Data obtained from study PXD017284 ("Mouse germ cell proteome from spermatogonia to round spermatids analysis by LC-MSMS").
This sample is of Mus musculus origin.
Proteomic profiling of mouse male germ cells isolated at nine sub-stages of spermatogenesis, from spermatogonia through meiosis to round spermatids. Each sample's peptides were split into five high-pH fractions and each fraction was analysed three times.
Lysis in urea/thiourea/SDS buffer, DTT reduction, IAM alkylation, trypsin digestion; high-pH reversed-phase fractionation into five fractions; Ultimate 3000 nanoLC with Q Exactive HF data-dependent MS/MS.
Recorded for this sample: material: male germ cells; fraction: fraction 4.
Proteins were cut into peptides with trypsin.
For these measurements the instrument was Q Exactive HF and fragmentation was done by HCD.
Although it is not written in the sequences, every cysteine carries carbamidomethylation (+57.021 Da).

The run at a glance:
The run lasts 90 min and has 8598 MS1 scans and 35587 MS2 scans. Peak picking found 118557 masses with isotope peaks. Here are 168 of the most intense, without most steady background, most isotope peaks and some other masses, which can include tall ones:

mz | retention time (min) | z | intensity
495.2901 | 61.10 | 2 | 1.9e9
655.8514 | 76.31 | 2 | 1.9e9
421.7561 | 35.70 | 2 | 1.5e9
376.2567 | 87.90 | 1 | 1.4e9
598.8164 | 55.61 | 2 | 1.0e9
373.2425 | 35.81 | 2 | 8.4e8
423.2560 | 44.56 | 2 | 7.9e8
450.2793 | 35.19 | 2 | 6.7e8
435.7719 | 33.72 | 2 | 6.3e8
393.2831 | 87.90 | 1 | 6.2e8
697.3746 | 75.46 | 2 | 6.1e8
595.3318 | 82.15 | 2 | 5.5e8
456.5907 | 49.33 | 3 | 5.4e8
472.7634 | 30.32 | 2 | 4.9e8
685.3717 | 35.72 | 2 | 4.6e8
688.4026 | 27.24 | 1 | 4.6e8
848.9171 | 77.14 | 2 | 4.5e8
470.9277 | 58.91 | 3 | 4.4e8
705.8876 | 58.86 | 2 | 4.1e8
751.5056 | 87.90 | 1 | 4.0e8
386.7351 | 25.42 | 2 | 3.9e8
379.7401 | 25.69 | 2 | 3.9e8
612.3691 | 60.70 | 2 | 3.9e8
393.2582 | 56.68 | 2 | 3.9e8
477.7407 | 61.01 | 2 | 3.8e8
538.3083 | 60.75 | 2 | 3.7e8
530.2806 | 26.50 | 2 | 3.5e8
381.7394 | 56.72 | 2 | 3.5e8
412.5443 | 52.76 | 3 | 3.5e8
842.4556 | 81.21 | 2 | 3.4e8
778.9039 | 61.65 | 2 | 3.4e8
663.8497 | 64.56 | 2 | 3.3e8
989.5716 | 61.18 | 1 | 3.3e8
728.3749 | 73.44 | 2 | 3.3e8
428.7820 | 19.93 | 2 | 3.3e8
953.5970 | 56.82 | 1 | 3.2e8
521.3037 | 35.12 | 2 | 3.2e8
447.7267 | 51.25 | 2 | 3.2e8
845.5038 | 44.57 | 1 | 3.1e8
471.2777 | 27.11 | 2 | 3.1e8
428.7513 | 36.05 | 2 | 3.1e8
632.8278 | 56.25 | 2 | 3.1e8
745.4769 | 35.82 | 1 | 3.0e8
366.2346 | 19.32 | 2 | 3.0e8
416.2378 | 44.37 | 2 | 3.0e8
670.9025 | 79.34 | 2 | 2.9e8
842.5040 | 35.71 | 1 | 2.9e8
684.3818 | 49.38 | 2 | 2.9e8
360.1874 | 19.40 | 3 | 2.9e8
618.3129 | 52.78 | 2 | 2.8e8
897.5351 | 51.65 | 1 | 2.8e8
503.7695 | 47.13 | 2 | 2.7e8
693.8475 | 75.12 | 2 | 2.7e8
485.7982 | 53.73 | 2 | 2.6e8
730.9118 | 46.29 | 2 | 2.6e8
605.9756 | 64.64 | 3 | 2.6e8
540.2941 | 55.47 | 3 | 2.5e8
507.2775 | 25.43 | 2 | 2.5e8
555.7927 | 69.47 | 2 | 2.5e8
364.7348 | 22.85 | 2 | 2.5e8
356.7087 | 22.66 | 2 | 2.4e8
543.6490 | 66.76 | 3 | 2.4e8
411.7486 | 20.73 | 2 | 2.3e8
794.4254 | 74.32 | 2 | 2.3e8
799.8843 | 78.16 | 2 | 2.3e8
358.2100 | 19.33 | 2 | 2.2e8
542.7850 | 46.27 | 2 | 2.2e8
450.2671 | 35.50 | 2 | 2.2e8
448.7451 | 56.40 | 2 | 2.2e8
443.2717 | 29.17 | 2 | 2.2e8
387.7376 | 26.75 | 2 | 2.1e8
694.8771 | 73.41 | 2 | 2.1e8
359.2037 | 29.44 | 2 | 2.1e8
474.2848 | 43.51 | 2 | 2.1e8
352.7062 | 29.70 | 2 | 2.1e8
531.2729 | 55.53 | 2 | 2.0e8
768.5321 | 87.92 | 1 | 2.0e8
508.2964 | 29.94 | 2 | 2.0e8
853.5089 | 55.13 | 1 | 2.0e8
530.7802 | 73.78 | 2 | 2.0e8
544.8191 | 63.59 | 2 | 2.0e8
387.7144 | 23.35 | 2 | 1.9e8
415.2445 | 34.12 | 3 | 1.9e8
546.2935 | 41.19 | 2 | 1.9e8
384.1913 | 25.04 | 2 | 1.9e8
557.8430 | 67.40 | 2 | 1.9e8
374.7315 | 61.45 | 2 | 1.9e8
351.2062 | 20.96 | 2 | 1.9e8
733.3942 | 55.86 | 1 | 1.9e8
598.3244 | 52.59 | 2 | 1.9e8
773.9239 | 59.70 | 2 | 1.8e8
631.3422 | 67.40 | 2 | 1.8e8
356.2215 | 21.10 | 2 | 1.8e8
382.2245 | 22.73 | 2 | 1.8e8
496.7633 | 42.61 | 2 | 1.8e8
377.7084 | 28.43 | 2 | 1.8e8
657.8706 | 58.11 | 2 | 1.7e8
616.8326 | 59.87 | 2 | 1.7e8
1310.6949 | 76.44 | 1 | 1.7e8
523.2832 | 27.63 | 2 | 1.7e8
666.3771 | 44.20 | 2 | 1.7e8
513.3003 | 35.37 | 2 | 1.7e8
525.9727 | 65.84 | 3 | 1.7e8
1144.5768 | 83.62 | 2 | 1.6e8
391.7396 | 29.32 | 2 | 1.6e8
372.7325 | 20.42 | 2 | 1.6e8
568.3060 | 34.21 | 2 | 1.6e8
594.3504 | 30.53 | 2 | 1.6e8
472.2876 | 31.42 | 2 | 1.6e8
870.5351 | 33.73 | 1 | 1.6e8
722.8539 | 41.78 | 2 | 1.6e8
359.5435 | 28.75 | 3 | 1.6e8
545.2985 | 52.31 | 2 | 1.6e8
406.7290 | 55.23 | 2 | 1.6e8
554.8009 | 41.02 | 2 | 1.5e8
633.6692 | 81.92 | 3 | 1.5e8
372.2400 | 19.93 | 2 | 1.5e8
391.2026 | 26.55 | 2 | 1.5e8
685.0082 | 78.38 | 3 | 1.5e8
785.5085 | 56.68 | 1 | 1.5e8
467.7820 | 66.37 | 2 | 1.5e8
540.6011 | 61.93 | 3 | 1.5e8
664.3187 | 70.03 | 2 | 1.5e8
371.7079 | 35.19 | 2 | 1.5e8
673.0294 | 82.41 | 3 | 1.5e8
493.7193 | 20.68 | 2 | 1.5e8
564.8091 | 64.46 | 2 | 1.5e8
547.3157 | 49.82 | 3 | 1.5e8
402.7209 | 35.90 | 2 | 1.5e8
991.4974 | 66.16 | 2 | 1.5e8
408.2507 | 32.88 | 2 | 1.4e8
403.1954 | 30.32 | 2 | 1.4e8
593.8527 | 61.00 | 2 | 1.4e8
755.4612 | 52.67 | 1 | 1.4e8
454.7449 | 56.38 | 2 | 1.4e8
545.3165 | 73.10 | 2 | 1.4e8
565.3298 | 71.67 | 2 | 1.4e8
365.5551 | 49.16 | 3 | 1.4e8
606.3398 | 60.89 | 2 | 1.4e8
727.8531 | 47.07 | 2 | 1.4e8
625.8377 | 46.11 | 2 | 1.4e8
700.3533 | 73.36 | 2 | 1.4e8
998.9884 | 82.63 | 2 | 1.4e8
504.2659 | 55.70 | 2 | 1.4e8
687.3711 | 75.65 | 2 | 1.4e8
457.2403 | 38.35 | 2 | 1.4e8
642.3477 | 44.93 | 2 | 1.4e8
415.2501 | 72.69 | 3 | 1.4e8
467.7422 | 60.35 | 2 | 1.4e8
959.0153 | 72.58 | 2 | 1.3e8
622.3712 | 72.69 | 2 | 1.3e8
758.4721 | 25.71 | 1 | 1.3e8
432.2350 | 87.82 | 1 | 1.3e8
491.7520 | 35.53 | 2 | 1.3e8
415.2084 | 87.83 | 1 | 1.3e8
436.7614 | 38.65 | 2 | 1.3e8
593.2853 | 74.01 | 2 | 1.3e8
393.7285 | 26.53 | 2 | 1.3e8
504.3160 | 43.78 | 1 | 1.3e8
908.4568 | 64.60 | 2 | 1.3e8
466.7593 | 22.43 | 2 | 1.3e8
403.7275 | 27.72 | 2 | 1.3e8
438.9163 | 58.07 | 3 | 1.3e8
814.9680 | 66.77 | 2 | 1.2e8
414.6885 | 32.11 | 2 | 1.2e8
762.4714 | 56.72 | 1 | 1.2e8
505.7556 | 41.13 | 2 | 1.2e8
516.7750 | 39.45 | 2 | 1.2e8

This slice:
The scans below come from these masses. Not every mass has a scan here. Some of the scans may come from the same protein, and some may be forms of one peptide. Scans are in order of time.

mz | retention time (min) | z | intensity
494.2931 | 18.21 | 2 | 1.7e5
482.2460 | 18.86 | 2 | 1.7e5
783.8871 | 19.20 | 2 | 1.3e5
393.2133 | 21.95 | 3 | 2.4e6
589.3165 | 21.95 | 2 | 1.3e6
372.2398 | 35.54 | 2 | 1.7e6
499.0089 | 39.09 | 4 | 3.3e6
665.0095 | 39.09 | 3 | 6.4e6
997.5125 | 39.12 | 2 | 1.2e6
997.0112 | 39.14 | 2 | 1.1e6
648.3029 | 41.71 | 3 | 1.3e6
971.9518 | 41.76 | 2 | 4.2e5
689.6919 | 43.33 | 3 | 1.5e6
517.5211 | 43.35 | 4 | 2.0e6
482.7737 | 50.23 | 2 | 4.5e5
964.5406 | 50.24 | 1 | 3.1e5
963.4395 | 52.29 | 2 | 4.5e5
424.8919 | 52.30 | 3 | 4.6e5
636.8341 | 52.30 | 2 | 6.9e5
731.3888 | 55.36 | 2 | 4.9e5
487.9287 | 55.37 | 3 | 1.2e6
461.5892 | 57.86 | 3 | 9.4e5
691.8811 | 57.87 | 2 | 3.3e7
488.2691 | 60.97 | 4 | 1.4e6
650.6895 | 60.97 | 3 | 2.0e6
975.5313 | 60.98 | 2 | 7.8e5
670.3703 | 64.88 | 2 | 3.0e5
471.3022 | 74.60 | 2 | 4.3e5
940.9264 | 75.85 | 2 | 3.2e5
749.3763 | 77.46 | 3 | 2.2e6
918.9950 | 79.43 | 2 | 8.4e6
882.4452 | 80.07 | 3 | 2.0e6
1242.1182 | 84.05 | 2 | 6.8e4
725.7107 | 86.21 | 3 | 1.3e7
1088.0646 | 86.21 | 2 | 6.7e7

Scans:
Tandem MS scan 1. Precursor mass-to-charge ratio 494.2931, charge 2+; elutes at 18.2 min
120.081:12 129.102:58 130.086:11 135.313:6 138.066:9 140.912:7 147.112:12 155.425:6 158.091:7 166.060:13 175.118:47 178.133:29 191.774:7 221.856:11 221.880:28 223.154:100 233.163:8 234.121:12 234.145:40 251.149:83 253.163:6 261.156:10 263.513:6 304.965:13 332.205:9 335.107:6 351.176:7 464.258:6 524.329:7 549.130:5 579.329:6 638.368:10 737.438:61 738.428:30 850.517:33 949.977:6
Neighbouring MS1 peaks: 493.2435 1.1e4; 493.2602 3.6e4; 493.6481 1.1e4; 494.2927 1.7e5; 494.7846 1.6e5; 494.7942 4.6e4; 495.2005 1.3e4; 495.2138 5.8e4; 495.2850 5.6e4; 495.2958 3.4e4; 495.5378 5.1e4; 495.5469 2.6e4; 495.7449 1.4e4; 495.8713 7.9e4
Candidate: HIVNHLVR
Confidence: very strong
From: Regulator of nonsense transcripts 1 (Upf1, Q9EPU0)
Peak annotations: 175.118: y1; 524.329: y4; 638.368: y5; 737.438: y6; 850.517: y7; 251.149: b2; 464.258: b4; 158.091: y1-NH3; 332.205: b3-H2O; 223.154: a2; 351.176: int(VNH)

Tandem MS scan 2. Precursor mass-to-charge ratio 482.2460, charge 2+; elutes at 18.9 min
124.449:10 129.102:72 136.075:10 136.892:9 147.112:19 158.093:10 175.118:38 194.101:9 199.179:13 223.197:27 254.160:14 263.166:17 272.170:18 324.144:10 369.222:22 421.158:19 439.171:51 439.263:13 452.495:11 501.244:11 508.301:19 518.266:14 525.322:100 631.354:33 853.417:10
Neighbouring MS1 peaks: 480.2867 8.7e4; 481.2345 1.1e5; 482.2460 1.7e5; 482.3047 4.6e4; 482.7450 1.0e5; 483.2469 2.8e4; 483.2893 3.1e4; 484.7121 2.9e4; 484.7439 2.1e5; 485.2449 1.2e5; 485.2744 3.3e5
Candidate: HWDPRPR
Confidence: strong
From: U11/U12 small nuclear ribonucleoprotein 35 kDa protein (Snrnp35, Q9D384)
Peak annotations: 175.118: y1; 272.170: y2; 525.322: y4; 263.166: y4^2+; 324.144: b2; 439.171: b3; 158.093: y1-NH3; 254.160: y2-H2O; 508.301: y4-NH3; 421.158: b3-H2O

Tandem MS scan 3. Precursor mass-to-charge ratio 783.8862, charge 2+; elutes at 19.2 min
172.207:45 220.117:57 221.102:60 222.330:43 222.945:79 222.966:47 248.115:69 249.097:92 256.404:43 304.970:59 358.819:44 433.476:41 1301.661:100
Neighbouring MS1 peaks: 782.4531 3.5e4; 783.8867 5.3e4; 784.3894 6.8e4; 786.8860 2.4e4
Candidate: QHPFTGSTSNHVVR
Confidence: weak
From: Plakophilin-4 (Pkp4, Q68FH0), if the peptide is right
Peak annotations: 1301.661: y12; 248.115: b2-H2O; 249.097: b2-NH3

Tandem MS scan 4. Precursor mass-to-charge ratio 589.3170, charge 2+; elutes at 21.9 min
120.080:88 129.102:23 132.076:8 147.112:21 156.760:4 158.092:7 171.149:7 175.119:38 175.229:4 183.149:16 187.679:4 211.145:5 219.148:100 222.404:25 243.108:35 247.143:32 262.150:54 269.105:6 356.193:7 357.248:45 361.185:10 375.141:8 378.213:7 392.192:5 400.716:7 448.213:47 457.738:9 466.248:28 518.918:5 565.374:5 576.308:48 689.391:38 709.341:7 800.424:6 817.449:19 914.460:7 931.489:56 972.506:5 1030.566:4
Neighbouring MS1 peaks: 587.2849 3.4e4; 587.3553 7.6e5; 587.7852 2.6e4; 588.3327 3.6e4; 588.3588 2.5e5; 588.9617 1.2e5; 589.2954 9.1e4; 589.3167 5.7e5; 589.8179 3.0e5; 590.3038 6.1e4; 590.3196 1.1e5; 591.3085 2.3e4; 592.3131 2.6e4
Candidate: FVNQLKGESR
Confidence: very strong
From: MICOS complex subunit Mic60 (Immt, Q8CAQ8)
Peak annotations: 175.119: y1; 262.150: y2; 448.213: y4; 576.308: y5; 689.391: y6; 817.449: y7; 931.489: y8; 466.248: y8^2+; 1030.566: y9; 247.143: b2; 361.185: b3; 158.092: y1-NH3; 800.424: y7-NH3; 400.716: y7-NH3^2+; 914.460: y8-NH3; 457.738: y8-NH3^2+; 219.148: a2; 243.108: int(NQ); 356.193: int(NQL); 120.080: F immonium

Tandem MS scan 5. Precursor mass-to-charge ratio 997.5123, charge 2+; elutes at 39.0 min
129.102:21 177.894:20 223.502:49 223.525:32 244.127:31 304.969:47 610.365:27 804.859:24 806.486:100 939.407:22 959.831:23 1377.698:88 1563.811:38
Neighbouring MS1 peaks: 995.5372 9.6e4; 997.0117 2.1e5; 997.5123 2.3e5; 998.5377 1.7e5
Candidate: KDSVWGSGGGQQPVNHLVK selected as M+1
Confidence: strong
From: Programmed cell death protein 4 (Pdcd4, Q61823)
Peak annotations: 610.365: y5; 806.486: y7; 1377.698: y14; 1563.811: y15; 244.127: b2; 129.102: y1-H2O

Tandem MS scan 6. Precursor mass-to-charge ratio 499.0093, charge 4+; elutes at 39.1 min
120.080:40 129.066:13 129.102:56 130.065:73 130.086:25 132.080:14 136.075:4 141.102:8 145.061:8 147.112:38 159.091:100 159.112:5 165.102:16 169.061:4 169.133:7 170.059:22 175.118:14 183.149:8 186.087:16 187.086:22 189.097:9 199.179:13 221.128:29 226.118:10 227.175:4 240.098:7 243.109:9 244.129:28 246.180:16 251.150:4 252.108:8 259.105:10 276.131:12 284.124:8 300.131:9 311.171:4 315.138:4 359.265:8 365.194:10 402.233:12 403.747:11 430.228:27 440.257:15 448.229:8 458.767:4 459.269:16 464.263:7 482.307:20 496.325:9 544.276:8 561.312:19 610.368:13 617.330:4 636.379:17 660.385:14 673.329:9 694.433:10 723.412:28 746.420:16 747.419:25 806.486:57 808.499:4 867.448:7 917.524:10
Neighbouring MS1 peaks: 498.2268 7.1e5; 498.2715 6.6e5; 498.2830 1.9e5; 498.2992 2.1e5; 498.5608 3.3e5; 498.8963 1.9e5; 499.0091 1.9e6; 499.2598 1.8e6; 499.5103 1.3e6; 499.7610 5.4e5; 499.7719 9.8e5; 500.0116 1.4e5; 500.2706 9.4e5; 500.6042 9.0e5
Candidate: KDSVWGSGGGQQPVNHLVK
Confidence: very strong
From: Programmed cell death protein 4 (Pdcd4, Q61823)
Peak annotations: 147.112: y1; 246.180: y2; 359.265: y3; 496.325: y4; 610.368: y5; 806.486: y7; 403.747: y7^2+; 617.330: y12^2+; 244.129: b2; 430.228: b4; 673.329: b6; 129.102: y1-H2O; 130.086: y1-NH3; 917.524: y8-NH3; 459.269: y8-NH3^2+; 226.118: b2-H2O; 402.233: a4; 243.109: int(GGQ); 259.105: int(GSGG); 300.131: int(GGGQ); 311.171: int(PVN); 365.194: int(NHL); 448.229: int(PVNH); 464.263: int(VNHL); 561.312: int(PVNHL); 660.385: int(PVNHLV); 159.091: W immonium

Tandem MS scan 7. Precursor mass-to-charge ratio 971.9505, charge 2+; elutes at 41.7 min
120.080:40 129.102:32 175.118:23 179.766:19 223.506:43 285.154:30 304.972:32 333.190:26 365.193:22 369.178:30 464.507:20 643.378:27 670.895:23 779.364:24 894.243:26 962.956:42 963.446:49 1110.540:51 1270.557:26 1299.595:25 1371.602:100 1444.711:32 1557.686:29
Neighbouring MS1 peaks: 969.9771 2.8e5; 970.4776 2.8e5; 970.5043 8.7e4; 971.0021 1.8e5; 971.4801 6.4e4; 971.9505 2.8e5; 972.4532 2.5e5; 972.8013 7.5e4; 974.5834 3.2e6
Candidate: QGVTSVTCHGGYLYSTGR
Confidence: strong
From: tRNA (34-2'-O)-methyltransferase regulator WDR6 (Wdr6, Q99ME2)
Peak annotations: 175.118: y1; 333.190: y3; 1110.540: y10; 1270.557: y11; 1371.602: y12; 1557.686: y14; 779.364: y14^2+; 285.154: b3; 369.178: b4-NH3; 962.956: precursor-H2O^2+; 963.446: precursor-NH3^2+

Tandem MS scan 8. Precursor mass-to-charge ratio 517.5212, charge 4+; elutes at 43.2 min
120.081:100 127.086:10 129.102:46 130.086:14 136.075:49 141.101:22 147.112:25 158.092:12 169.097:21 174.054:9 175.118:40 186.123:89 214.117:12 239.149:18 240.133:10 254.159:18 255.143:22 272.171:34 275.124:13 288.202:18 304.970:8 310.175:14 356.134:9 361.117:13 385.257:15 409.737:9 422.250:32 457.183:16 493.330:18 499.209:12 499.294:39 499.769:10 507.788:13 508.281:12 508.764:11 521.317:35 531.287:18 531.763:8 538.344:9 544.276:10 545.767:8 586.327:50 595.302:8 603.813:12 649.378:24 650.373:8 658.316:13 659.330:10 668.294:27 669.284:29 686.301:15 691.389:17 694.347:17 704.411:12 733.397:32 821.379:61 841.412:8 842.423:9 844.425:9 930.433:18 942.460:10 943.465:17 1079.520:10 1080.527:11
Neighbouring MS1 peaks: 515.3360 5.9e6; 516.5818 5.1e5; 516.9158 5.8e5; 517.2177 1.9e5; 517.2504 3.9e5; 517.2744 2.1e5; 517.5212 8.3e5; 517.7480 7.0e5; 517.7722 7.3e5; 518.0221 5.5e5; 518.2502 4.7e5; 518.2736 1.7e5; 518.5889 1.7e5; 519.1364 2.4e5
Candidate: QKENADPRPAVQFSNLPR
Confidence: strong
From: Protein DDI1 homolog 2 (Ddi2, A2ADY9)
Peak annotations: 175.118: y1; 272.171: y2; 385.257: y3; 499.294: y4; 586.327: y5; 733.397: y6; 691.389: y12^2+; 686.301: b6; 603.813: b11^2+; 158.092: y1-NH3; 254.159: y2-H2O; 255.143: y2-NH3; 844.425: y7-NH3; 239.149: b2-H2O; 240.133: b2-NH3; 120.081: b2-H2O^2+; 668.294: b6-H2O; 669.284: b6-NH3; 545.767: b10-NH3^2+; 595.302: b11-NH3^2+; 659.330: b12-NH3^2+; 658.316: a6; 422.250: int(PRPA); 521.317: int(PRPAV); 649.378: int(PRPAVQ)

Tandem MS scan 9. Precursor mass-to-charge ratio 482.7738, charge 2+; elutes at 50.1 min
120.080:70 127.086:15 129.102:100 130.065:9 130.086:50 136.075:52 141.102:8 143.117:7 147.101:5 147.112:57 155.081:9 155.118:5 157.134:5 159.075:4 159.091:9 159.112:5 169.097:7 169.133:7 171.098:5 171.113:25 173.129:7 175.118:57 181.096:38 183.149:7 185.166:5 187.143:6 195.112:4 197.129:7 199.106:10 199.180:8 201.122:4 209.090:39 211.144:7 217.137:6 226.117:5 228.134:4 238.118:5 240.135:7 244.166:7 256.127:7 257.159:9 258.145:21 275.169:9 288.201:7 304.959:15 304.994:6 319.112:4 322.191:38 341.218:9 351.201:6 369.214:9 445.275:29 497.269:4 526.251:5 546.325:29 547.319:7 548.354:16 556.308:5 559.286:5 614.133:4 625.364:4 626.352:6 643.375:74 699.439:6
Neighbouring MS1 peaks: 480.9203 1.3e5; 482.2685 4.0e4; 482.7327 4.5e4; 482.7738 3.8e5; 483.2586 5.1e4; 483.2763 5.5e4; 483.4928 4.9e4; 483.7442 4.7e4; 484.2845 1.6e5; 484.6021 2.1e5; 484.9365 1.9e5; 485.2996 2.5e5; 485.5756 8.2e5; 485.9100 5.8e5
Candidate: [Gln->pyro-Glu]-QPLPTGLQK
Confidence: very strong
From: Vacuolar protein sorting-associated protein 33A (Vps33a, Q9D2N9)
Peak annotations: 147.112: y1; 275.169: y2; 445.275: y4; 546.325: y5; 643.375: y6; 322.191: y6^2+; 209.090: b2; 129.102: y1-H2O; 130.086: y1-NH3; 257.159: y2-H2O; 258.145: y2-NH3; 625.364: y6-H2O; 626.352: y6-NH3; 559.286: b6-H2O; 181.096: a2; 238.118: int(PTG-H2O); 256.127: int(PTG); 369.214: int(LPTG); 497.269: int(PTGLQ)

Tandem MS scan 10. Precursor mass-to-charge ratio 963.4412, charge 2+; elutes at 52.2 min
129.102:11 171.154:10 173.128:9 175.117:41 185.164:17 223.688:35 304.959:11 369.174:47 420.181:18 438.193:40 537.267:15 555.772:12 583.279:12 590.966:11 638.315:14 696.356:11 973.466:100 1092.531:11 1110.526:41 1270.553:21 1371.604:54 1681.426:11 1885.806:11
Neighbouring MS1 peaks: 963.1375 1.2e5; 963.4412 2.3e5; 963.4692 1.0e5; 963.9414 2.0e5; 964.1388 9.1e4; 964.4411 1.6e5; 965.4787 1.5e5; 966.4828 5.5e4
Against scan 7, the neutral mass is about 17.02 Da lighter. Recurring here: that scan's y1, y10, y11 and y12.
Candidate: [Gln->pyro-Glu]-QGVTSVTCHGGYLYSTGR
Confidence: strong
From: tRNA (34-2'-O)-methyltransferase regulator WDR6 (Wdr6, Q99ME2)
Peak annotations: 175.117: y1; 583.279: y5; 696.356: y6; 973.466: y9; 1110.526: y10; 1270.553: y11; 1371.604: y12; 369.174: b4; 438.193: b5-H2O; 537.267: b6-H2O; 638.315: b7-H2O

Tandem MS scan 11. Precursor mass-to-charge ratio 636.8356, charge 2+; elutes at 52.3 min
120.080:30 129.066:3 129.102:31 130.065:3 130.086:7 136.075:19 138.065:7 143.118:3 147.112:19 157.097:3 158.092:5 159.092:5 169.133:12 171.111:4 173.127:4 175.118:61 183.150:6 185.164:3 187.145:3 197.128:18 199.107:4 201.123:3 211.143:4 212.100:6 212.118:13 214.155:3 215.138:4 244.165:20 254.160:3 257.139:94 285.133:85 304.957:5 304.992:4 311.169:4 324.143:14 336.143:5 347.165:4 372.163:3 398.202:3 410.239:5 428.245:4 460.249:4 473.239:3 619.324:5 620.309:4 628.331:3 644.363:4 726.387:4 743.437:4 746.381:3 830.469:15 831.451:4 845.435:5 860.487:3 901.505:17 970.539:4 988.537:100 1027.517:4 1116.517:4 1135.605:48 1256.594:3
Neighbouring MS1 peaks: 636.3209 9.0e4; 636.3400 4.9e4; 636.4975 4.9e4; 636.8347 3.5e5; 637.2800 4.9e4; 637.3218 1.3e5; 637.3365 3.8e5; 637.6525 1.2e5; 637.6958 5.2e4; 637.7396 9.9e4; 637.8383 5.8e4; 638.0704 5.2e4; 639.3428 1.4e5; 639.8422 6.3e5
Candidate: HFSASVLALGDR
Confidence: very strong
From: MSL complex subunit 3B (Msl3b, G3X992)
Peak annotations: 175.118: y1; 347.165: y3; 460.249: y4; 644.363: y6; 743.437: y7; 830.469: y8; 901.505: y9; 988.537: y10; 1135.605: y11; 285.133: b2; 372.163: b3; 158.092: y1-NH3; 257.139: a2; 143.118: int(LG-CO); 171.111: int(LG); 120.080: F immonium

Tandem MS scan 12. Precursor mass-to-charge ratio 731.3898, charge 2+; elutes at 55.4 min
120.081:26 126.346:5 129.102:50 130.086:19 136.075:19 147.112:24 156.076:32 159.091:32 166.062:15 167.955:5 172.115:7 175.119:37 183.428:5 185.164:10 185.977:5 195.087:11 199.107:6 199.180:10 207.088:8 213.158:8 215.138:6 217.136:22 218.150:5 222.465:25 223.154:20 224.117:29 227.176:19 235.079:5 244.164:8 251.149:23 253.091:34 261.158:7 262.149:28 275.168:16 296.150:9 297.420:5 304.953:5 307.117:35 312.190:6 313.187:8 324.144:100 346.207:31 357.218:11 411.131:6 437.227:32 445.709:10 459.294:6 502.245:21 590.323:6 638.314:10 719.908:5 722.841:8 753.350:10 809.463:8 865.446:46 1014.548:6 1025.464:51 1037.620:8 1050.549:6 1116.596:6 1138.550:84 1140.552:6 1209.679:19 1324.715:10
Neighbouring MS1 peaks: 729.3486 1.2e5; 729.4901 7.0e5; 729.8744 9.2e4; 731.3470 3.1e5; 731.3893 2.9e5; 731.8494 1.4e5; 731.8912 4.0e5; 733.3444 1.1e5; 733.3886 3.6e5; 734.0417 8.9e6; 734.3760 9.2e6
Candidate: HN[Deamidated]ATSLQHLLAGAK
Confidence: very strong
From: N-alpha-acetyltransferase 16, NatA auxiliary subunit (Naa16, Q9DBB4)
Peak annotations: 147.112: y1; 218.150: y2; 275.168: y3; 346.207: y4; 459.294: y5; 1037.620: y10; 1209.679: y12; 1324.715: y13; 253.091: b2; 753.350: b7; 445.709: b8^2+; 502.245: b9^2+; 1116.596: b10; 129.102: y1-H2O; 130.086: y1-NH3; 235.079: b2-H2O

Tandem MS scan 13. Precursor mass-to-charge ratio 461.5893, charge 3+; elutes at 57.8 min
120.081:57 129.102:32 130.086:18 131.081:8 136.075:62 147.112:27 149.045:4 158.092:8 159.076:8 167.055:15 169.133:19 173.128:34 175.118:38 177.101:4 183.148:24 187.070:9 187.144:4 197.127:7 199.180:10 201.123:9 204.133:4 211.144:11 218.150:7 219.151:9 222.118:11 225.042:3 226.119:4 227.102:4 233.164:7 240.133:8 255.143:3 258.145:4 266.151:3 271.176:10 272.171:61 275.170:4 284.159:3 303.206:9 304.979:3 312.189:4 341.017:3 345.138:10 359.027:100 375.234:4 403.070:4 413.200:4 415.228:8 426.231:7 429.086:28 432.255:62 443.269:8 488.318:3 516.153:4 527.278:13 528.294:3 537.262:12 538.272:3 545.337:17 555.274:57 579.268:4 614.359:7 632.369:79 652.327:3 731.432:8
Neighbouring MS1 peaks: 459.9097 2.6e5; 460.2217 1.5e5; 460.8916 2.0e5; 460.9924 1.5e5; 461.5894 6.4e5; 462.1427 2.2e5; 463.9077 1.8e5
Candidate: PLTGGEPVSLGSLR
Confidence: very strong
From: Glutathione peroxidase 1 (Gpx1, P11352)
Peak annotations: 175.118: y1; 375.234: y3; 432.255: y4; 545.337: y5; 632.369: y6; 731.432: y7; 211.144: b2; 312.189: b3; 426.231: b5; 555.274: b6; 652.327: b7; 158.092: y1-NH3; 271.176: y2-NH3; 415.228: y4-NH3; 614.359: y6-H2O; 527.278: y11-H2O^2+; 537.262: b6-H2O; 183.148: a2; 240.133: int(SLG-H2O); 258.145: int(SLG); 266.151: int(PVS-H2O); 284.159: int(PVS); 345.138: int(TGGE); 413.200: int(EPVS)

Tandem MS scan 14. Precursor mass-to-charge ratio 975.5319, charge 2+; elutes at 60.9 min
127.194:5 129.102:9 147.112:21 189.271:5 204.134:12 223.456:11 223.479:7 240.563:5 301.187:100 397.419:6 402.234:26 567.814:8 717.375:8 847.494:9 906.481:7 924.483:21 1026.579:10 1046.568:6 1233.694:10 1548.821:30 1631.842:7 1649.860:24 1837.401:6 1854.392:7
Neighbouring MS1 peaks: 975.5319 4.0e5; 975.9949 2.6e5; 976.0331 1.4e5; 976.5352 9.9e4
Candidate: RESHSILTPLVSLDTPGK
Confidence: strong
From: Glyoxalase domain-containing protein 4 (Glod4, Q9CPV4)
Peak annotations: 147.112: y1; 204.134: y2; 301.187: y3; 402.234: y4; 717.375: y7; 1026.579: y10; 924.483: b8; 567.814: b10^2+; 1233.694: b11; 1548.821: b14; 129.102: y1-H2O; 906.481: b8-H2O

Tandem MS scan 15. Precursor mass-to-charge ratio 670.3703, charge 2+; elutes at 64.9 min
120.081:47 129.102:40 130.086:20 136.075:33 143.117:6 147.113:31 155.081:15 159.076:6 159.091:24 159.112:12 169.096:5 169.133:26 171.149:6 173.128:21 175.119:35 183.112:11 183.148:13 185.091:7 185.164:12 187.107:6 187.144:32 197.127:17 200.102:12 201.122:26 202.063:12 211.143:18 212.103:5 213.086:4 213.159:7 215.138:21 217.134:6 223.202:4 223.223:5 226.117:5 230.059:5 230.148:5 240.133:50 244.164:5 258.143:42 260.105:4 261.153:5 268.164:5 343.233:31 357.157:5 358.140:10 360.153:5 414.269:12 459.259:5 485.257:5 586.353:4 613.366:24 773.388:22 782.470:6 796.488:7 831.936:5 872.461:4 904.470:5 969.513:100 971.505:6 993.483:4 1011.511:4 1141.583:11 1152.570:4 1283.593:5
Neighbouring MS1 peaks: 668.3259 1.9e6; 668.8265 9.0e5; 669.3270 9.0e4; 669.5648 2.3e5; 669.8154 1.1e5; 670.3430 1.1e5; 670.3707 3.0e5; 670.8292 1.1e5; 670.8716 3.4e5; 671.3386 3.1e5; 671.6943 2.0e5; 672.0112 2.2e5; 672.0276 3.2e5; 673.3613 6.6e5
Candidate: ISGLPVCPELVR
Confidence: very strong
From: DNA helicase MCM9 (Mcm9, Q2KHI9)
Peak annotations: 175.119: y1; 613.366: y5; 773.388: y6; 872.461: y7; 969.513: y8; 485.257: y8^2+; 201.122: b2; 258.143: b3; 183.112: b2-H2O; 240.133: b3-H2O; 173.128: a2; 230.148: a3; 268.164: int(GLP); 357.157: int(PVC)

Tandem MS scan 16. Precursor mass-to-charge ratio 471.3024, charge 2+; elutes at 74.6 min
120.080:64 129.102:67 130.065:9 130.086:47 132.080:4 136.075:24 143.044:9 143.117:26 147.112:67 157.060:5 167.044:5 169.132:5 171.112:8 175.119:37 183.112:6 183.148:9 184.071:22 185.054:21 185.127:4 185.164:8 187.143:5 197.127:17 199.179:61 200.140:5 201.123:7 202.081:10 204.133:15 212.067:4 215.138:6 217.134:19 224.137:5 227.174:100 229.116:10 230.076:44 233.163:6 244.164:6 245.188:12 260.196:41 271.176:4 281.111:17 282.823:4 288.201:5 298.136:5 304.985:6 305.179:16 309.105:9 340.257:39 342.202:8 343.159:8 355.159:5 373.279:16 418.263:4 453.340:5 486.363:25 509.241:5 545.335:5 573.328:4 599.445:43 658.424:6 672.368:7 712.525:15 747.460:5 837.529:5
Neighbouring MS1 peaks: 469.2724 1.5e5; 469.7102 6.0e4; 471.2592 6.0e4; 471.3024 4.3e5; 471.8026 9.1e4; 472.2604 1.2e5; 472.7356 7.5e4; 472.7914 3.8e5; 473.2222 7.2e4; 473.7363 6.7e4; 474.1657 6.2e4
Candidate: NDILLILK
Confidence: very strong
From: DNA helicase MCM9 (Mcm9, Q2KHI9)
Peak annotations: 147.112: y1; 260.196: y2; 373.279: y3; 486.363: y4; 599.445: y5; 712.525: y6; 230.076: b2; 343.159: b3; 129.102: y1-H2O; 130.086: y1-NH3; 212.067: b2-H2O; 202.081: a2; 340.257: int(ILL); 342.202: int(DIL); 453.340: int(ILLI)

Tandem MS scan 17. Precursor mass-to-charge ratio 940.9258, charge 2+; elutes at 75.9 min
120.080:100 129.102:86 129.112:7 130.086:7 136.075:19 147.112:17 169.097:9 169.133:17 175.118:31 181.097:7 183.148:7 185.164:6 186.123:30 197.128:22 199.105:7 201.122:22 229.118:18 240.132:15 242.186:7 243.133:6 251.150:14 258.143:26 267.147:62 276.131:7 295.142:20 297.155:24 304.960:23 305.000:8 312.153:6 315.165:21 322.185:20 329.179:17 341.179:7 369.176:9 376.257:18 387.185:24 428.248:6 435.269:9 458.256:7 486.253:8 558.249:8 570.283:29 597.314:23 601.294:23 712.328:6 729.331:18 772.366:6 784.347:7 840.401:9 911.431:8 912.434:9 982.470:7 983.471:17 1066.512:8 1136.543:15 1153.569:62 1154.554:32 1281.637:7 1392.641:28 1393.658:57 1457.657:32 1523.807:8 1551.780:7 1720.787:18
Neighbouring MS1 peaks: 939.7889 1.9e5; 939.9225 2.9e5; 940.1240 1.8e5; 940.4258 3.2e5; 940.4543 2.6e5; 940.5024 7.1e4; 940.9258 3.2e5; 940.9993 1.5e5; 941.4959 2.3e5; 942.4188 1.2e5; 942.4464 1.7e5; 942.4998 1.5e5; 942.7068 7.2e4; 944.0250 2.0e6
Candidate: unknown

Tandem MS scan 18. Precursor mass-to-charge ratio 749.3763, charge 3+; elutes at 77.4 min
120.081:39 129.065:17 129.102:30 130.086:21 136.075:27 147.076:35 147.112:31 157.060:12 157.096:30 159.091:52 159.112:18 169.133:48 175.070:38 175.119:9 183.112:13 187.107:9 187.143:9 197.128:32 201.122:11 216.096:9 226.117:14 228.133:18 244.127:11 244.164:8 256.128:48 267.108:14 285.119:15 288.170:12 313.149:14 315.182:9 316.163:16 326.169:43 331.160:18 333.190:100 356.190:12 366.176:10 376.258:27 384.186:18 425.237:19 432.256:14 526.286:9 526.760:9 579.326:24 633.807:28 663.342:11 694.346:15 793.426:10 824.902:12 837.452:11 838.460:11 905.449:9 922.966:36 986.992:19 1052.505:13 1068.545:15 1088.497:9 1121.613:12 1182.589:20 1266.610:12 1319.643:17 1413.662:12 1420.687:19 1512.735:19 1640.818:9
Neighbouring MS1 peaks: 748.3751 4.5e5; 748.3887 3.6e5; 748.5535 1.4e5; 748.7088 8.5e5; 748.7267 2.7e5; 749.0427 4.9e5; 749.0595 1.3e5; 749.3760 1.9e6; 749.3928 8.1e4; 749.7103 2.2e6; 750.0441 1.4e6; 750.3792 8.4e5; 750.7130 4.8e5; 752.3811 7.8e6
Candidate: SSVGAPVEVTHNFQVDFVWK
Confidence: very strong
From: Regulator of nonsense transcripts 1 (Upf1, Q9EPU0)
Peak annotations: 147.112: y1; 333.190: y2; 432.256: y3; 579.326: y4; 694.346: y5; 793.426: y6; 1068.545: y8; 1182.589: y9; 1319.643: y10; 1420.687: y11; 824.902: y13^2+; 922.966: y15^2+; 986.992: y17^2+; 175.070: b2; 331.160: b4; 129.102: y1-H2O; 130.086: y1-NH3; 315.182: y2-H2O; 316.163: y2-NH3; 157.060: b2-H2O; 256.128: b3-H2O; 313.149: b4-H2O; 384.186: b5-H2O; 147.076: a2; 129.065: int(GA); 157.096: int(VG); 159.112: int(SV-CO); 169.133: int(PV-CO); 183.112: int(VT-H2O); 187.107: int(SV); 197.128: int(PV); 201.122: int(VT); 226.117: int(GAP); 228.133: int(QV); 244.127: int(SVG); 326.169: int(PVE); 425.237: int(PVEV); 526.286: int(PVEVT); 663.342: int(PVEVTH); 120.081: F immonium; 159.091: W immonium

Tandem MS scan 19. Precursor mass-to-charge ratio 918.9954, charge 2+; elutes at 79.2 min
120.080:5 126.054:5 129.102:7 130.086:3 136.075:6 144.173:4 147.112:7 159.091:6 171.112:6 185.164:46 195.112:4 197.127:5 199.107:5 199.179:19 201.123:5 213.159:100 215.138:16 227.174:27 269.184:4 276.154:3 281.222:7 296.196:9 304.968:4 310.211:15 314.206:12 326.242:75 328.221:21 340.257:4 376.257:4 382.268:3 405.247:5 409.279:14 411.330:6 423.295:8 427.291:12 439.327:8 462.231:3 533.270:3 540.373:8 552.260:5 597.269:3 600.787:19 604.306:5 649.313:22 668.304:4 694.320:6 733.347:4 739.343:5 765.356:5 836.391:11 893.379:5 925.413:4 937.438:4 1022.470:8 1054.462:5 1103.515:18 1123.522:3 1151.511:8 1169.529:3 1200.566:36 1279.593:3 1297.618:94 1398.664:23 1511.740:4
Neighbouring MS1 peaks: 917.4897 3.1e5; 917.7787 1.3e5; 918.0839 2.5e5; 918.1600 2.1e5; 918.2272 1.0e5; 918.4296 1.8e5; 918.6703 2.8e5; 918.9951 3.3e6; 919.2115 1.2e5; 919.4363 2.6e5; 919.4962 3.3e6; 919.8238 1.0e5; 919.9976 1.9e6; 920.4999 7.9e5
Candidate: VILITPPPLCEAAWEK
Confidence: very strong
From: Isoamyl acetate-hydrolyzing esterase 1 homolog (Iah1, Q9DB29)
Peak annotations: 147.112: y1; 276.154: y2; 462.231: y3; 533.270: y4; 604.306: y5; 733.347: y6; 893.379: y7; 1103.515: y9; 552.260: y9^2+; 1200.566: y10; 600.787: y10^2+; 1297.618: y11; 649.313: y11^2+; 1398.664: y12; 1511.740: y13; 213.159: b2; 326.242: b3; 439.327: b4; 540.373: b5; 129.102: y1-H2O; 130.086: y1-NH3; 185.164: a2; 411.330: a4; 171.112: int(TP-CO); 195.112: int(PP); 197.127: int(IT-H2O); 199.107: int(TP); 199.179: int(IL-CO); 215.138: int(IT); 227.174: int(IL); 310.211: int(LIT-H2O); 328.221: int(LIT); 340.257: int(ILI); 405.247: int(PPPL); 597.269: int(PPLCE); 668.304: int(PPLCEA); 694.320: int(PPPLCE); 159.091: W immonium

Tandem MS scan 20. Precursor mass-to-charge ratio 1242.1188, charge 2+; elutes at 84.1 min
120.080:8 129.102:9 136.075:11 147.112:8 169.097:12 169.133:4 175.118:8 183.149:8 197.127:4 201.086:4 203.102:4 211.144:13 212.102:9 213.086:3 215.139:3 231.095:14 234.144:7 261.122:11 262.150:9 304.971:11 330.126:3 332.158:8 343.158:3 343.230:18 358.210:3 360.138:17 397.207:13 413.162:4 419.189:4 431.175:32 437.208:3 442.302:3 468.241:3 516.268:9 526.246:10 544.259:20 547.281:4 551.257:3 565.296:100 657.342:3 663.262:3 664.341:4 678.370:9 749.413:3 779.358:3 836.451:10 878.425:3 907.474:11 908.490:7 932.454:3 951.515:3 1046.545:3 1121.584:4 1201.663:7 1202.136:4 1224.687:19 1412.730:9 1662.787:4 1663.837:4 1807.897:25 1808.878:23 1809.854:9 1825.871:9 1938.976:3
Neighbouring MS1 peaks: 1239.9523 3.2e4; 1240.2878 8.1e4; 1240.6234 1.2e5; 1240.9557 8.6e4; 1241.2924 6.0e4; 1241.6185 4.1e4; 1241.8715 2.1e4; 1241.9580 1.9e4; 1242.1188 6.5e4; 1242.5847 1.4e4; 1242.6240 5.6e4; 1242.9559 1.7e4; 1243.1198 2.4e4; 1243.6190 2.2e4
Candidate: TEEAIIYSYGFSTIASAIPAYSK selected as M+1
Confidence: very strong
From: Serine palmitoyltransferase 1 (Sptlc1, O35704)
Peak annotations: 147.112: y1; 234.144: y2; 397.207: y3; 468.241: y4; 565.296: y5; 678.370: y6; 749.413: y7; 836.451: y8; 907.474: y9; 1412.730: y14; 1825.871: y17; 1938.976: y18; 231.095: b2; 360.138: b3; 431.175: b4; 544.259: b5; 657.342: b6; 129.102: y1-H2O; 547.281: y5-H2O; 1807.897: y17-H2O; 1808.878: y17-NH3; 213.086: b2-H2O; 413.162: b4-H2O; 526.246: b5-H2O; 203.102: a2; 169.097: int(PA); 183.149: int(IP-CO); 197.127: int(TI-H2O); 201.086: int(EA); 211.144: int(IP); 215.139: int(TI); 330.126: int(EEA); 332.158: int(PAY); 419.189: int(PAYS); 120.080: F immonium; 136.075: Y immonium

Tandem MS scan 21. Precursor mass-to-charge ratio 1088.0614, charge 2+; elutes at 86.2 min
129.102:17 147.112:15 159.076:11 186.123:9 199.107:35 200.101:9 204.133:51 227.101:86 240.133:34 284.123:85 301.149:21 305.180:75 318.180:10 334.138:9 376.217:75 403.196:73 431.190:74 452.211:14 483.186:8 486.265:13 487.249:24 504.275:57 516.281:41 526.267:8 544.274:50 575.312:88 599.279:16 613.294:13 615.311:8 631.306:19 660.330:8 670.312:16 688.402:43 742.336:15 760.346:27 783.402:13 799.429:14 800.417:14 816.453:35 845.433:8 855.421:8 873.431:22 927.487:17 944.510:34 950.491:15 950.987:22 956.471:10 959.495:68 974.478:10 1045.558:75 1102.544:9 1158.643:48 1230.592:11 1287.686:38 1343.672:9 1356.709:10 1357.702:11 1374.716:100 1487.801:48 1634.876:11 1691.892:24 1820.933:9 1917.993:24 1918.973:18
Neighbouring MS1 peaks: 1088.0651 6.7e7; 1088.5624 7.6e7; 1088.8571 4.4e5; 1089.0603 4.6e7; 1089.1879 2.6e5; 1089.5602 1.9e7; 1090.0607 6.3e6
Candidate: ASVPEGFLSELTQQLAQATGK
Confidence: strong
Peak annotations: 147.112: y1; 204.133: y2; 305.180: y3; 376.217: y4; 504.275: y5; 575.312: y6; 688.402: y7; 816.453: y8; 944.510: y9; 1045.558: y10; 1158.643: y11; 1287.686: y12; 1374.716: y13; 1487.801: y14; 1634.876: y15; 1691.892: y16; 1820.933: y17; 1917.993: y18; 959.495: y18^2+; 159.076: b2; 129.102: y1-H2O; 186.123: y2-H2O; 486.265: y5-H2O; 487.249: y5-NH3; 799.429: y8-NH3; 927.487: y9-NH3; 1356.709: y13-H2O; 1357.702: y13-NH3; 950.491: y18-H2O^2+; 950.987: y18-NH3^2+; 240.133: b3-H2O; 670.312: b7-H2O; 783.402: b8-H2O; 199.107: int(PE-CO); 200.101: int(AQ); 227.101: int(PE); 284.123: int(PEG); 301.149: int(QAT); 318.180: int(GFL); 334.138: int(EGF); 431.190: int(PEGF); 544.274: int(PEGFL); 631.306: int(PEGFLS)

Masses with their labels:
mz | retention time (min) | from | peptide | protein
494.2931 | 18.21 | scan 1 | HIVNHLVR | Upf1
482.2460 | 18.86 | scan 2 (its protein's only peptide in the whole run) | HWDPRPR | Snrnp35 (rests on one peptide)
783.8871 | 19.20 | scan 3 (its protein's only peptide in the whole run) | QHPFTGSTSNHVVR (uncertain) | Pkp4, if the peptide is right (rests on one peptide)
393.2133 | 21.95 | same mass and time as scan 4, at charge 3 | FVNQLKGESR | Immt
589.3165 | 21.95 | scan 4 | FVNQLKGESR | Immt
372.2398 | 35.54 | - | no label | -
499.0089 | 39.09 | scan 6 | KDSVWGSGGGQQPVNHLVK | Pdcd4
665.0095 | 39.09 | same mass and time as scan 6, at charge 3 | KDSVWGSGGGQQPVNHLVK | Pdcd4
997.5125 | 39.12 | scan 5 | KDSVWGSGGGQQPVNHLVK selected as M+1 | Pdcd4
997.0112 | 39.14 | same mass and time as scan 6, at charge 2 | KDSVWGSGGGQQPVNHLVK | Pdcd4
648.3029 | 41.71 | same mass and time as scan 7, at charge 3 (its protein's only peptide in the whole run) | QGVTSVTCHGGYLYSTGR | Wdr6 (rests on one peptide)
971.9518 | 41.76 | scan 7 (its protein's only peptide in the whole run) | QGVTSVTCHGGYLYSTGR | Wdr6 (rests on one peptide)
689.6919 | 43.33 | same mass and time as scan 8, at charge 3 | QKENADPRPAVQFSNLPR | Ddi2
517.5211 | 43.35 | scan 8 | QKENADPRPAVQFSNLPR | Ddi2
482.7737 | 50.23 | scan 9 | [Gln->pyro-Glu]-QPLPTGLQK | Vps33a
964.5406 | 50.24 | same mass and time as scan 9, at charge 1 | [Gln->pyro-Glu]-QPLPTGLQK | Vps33a
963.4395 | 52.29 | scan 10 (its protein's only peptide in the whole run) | [Gln->pyro-Glu]-QGVTSVTCHGGYLYSTGR | Wdr6 (rests on one peptide)
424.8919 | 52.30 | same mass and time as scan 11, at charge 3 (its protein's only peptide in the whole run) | HFSASVLALGDR | Msl3b (rests on one peptide)
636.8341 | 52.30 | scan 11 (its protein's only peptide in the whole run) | HFSASVLALGDR | Msl3b (rests on one peptide)
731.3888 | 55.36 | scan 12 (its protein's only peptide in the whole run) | HN[Deamidated]ATSLQHLLAGAK | Naa16 (rests on one peptide)
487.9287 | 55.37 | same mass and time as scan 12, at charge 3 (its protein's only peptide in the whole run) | HN[Deamidated]ATSLQHLLAGAK | Naa16 (rests on one peptide)
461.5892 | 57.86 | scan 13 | PLTGGEPVSLGSLR | Gpx1
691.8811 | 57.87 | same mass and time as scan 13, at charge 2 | PLTGGEPVSLGSLR | Gpx1
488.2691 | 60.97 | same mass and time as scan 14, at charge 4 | RESHSILTPLVSLDTPGK | Glod4
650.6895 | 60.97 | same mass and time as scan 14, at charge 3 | RESHSILTPLVSLDTPGK | Glod4
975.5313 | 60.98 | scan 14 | RESHSILTPLVSLDTPGK | Glod4
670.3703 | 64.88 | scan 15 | ISGLPVCPELVR | Mcm9
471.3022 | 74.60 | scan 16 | NDILLILK | Mcm9
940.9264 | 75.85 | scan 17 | no label | -
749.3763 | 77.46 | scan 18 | SSVGAPVEVTHNFQVDFVWK | Upf1
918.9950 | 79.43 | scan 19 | VILITPPPLCEAAWEK | Iah1
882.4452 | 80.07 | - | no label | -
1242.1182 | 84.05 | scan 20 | TEEAIIYSYGFSTIASAIPAYSK selected as M+1 | Sptlc1
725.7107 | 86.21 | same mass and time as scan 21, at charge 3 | ASVPEGFLSELTQQLAQATGK | -
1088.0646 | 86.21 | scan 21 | ASVPEGFLSELTQQLAQATGK | -

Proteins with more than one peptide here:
- Scans 1 and 18: 2 peptides of Regulator of nonsense transcripts 1 (Upf1, Q9EPU0). These scans cover residues 150-157 and 403-422 of its 1124 residues.
- Scans 15 and 16: 2 peptides of DNA helicase MCM9 (Mcm9, Q2KHI9). These scans cover residues 23-30 and 100-111 of its 1134 residues.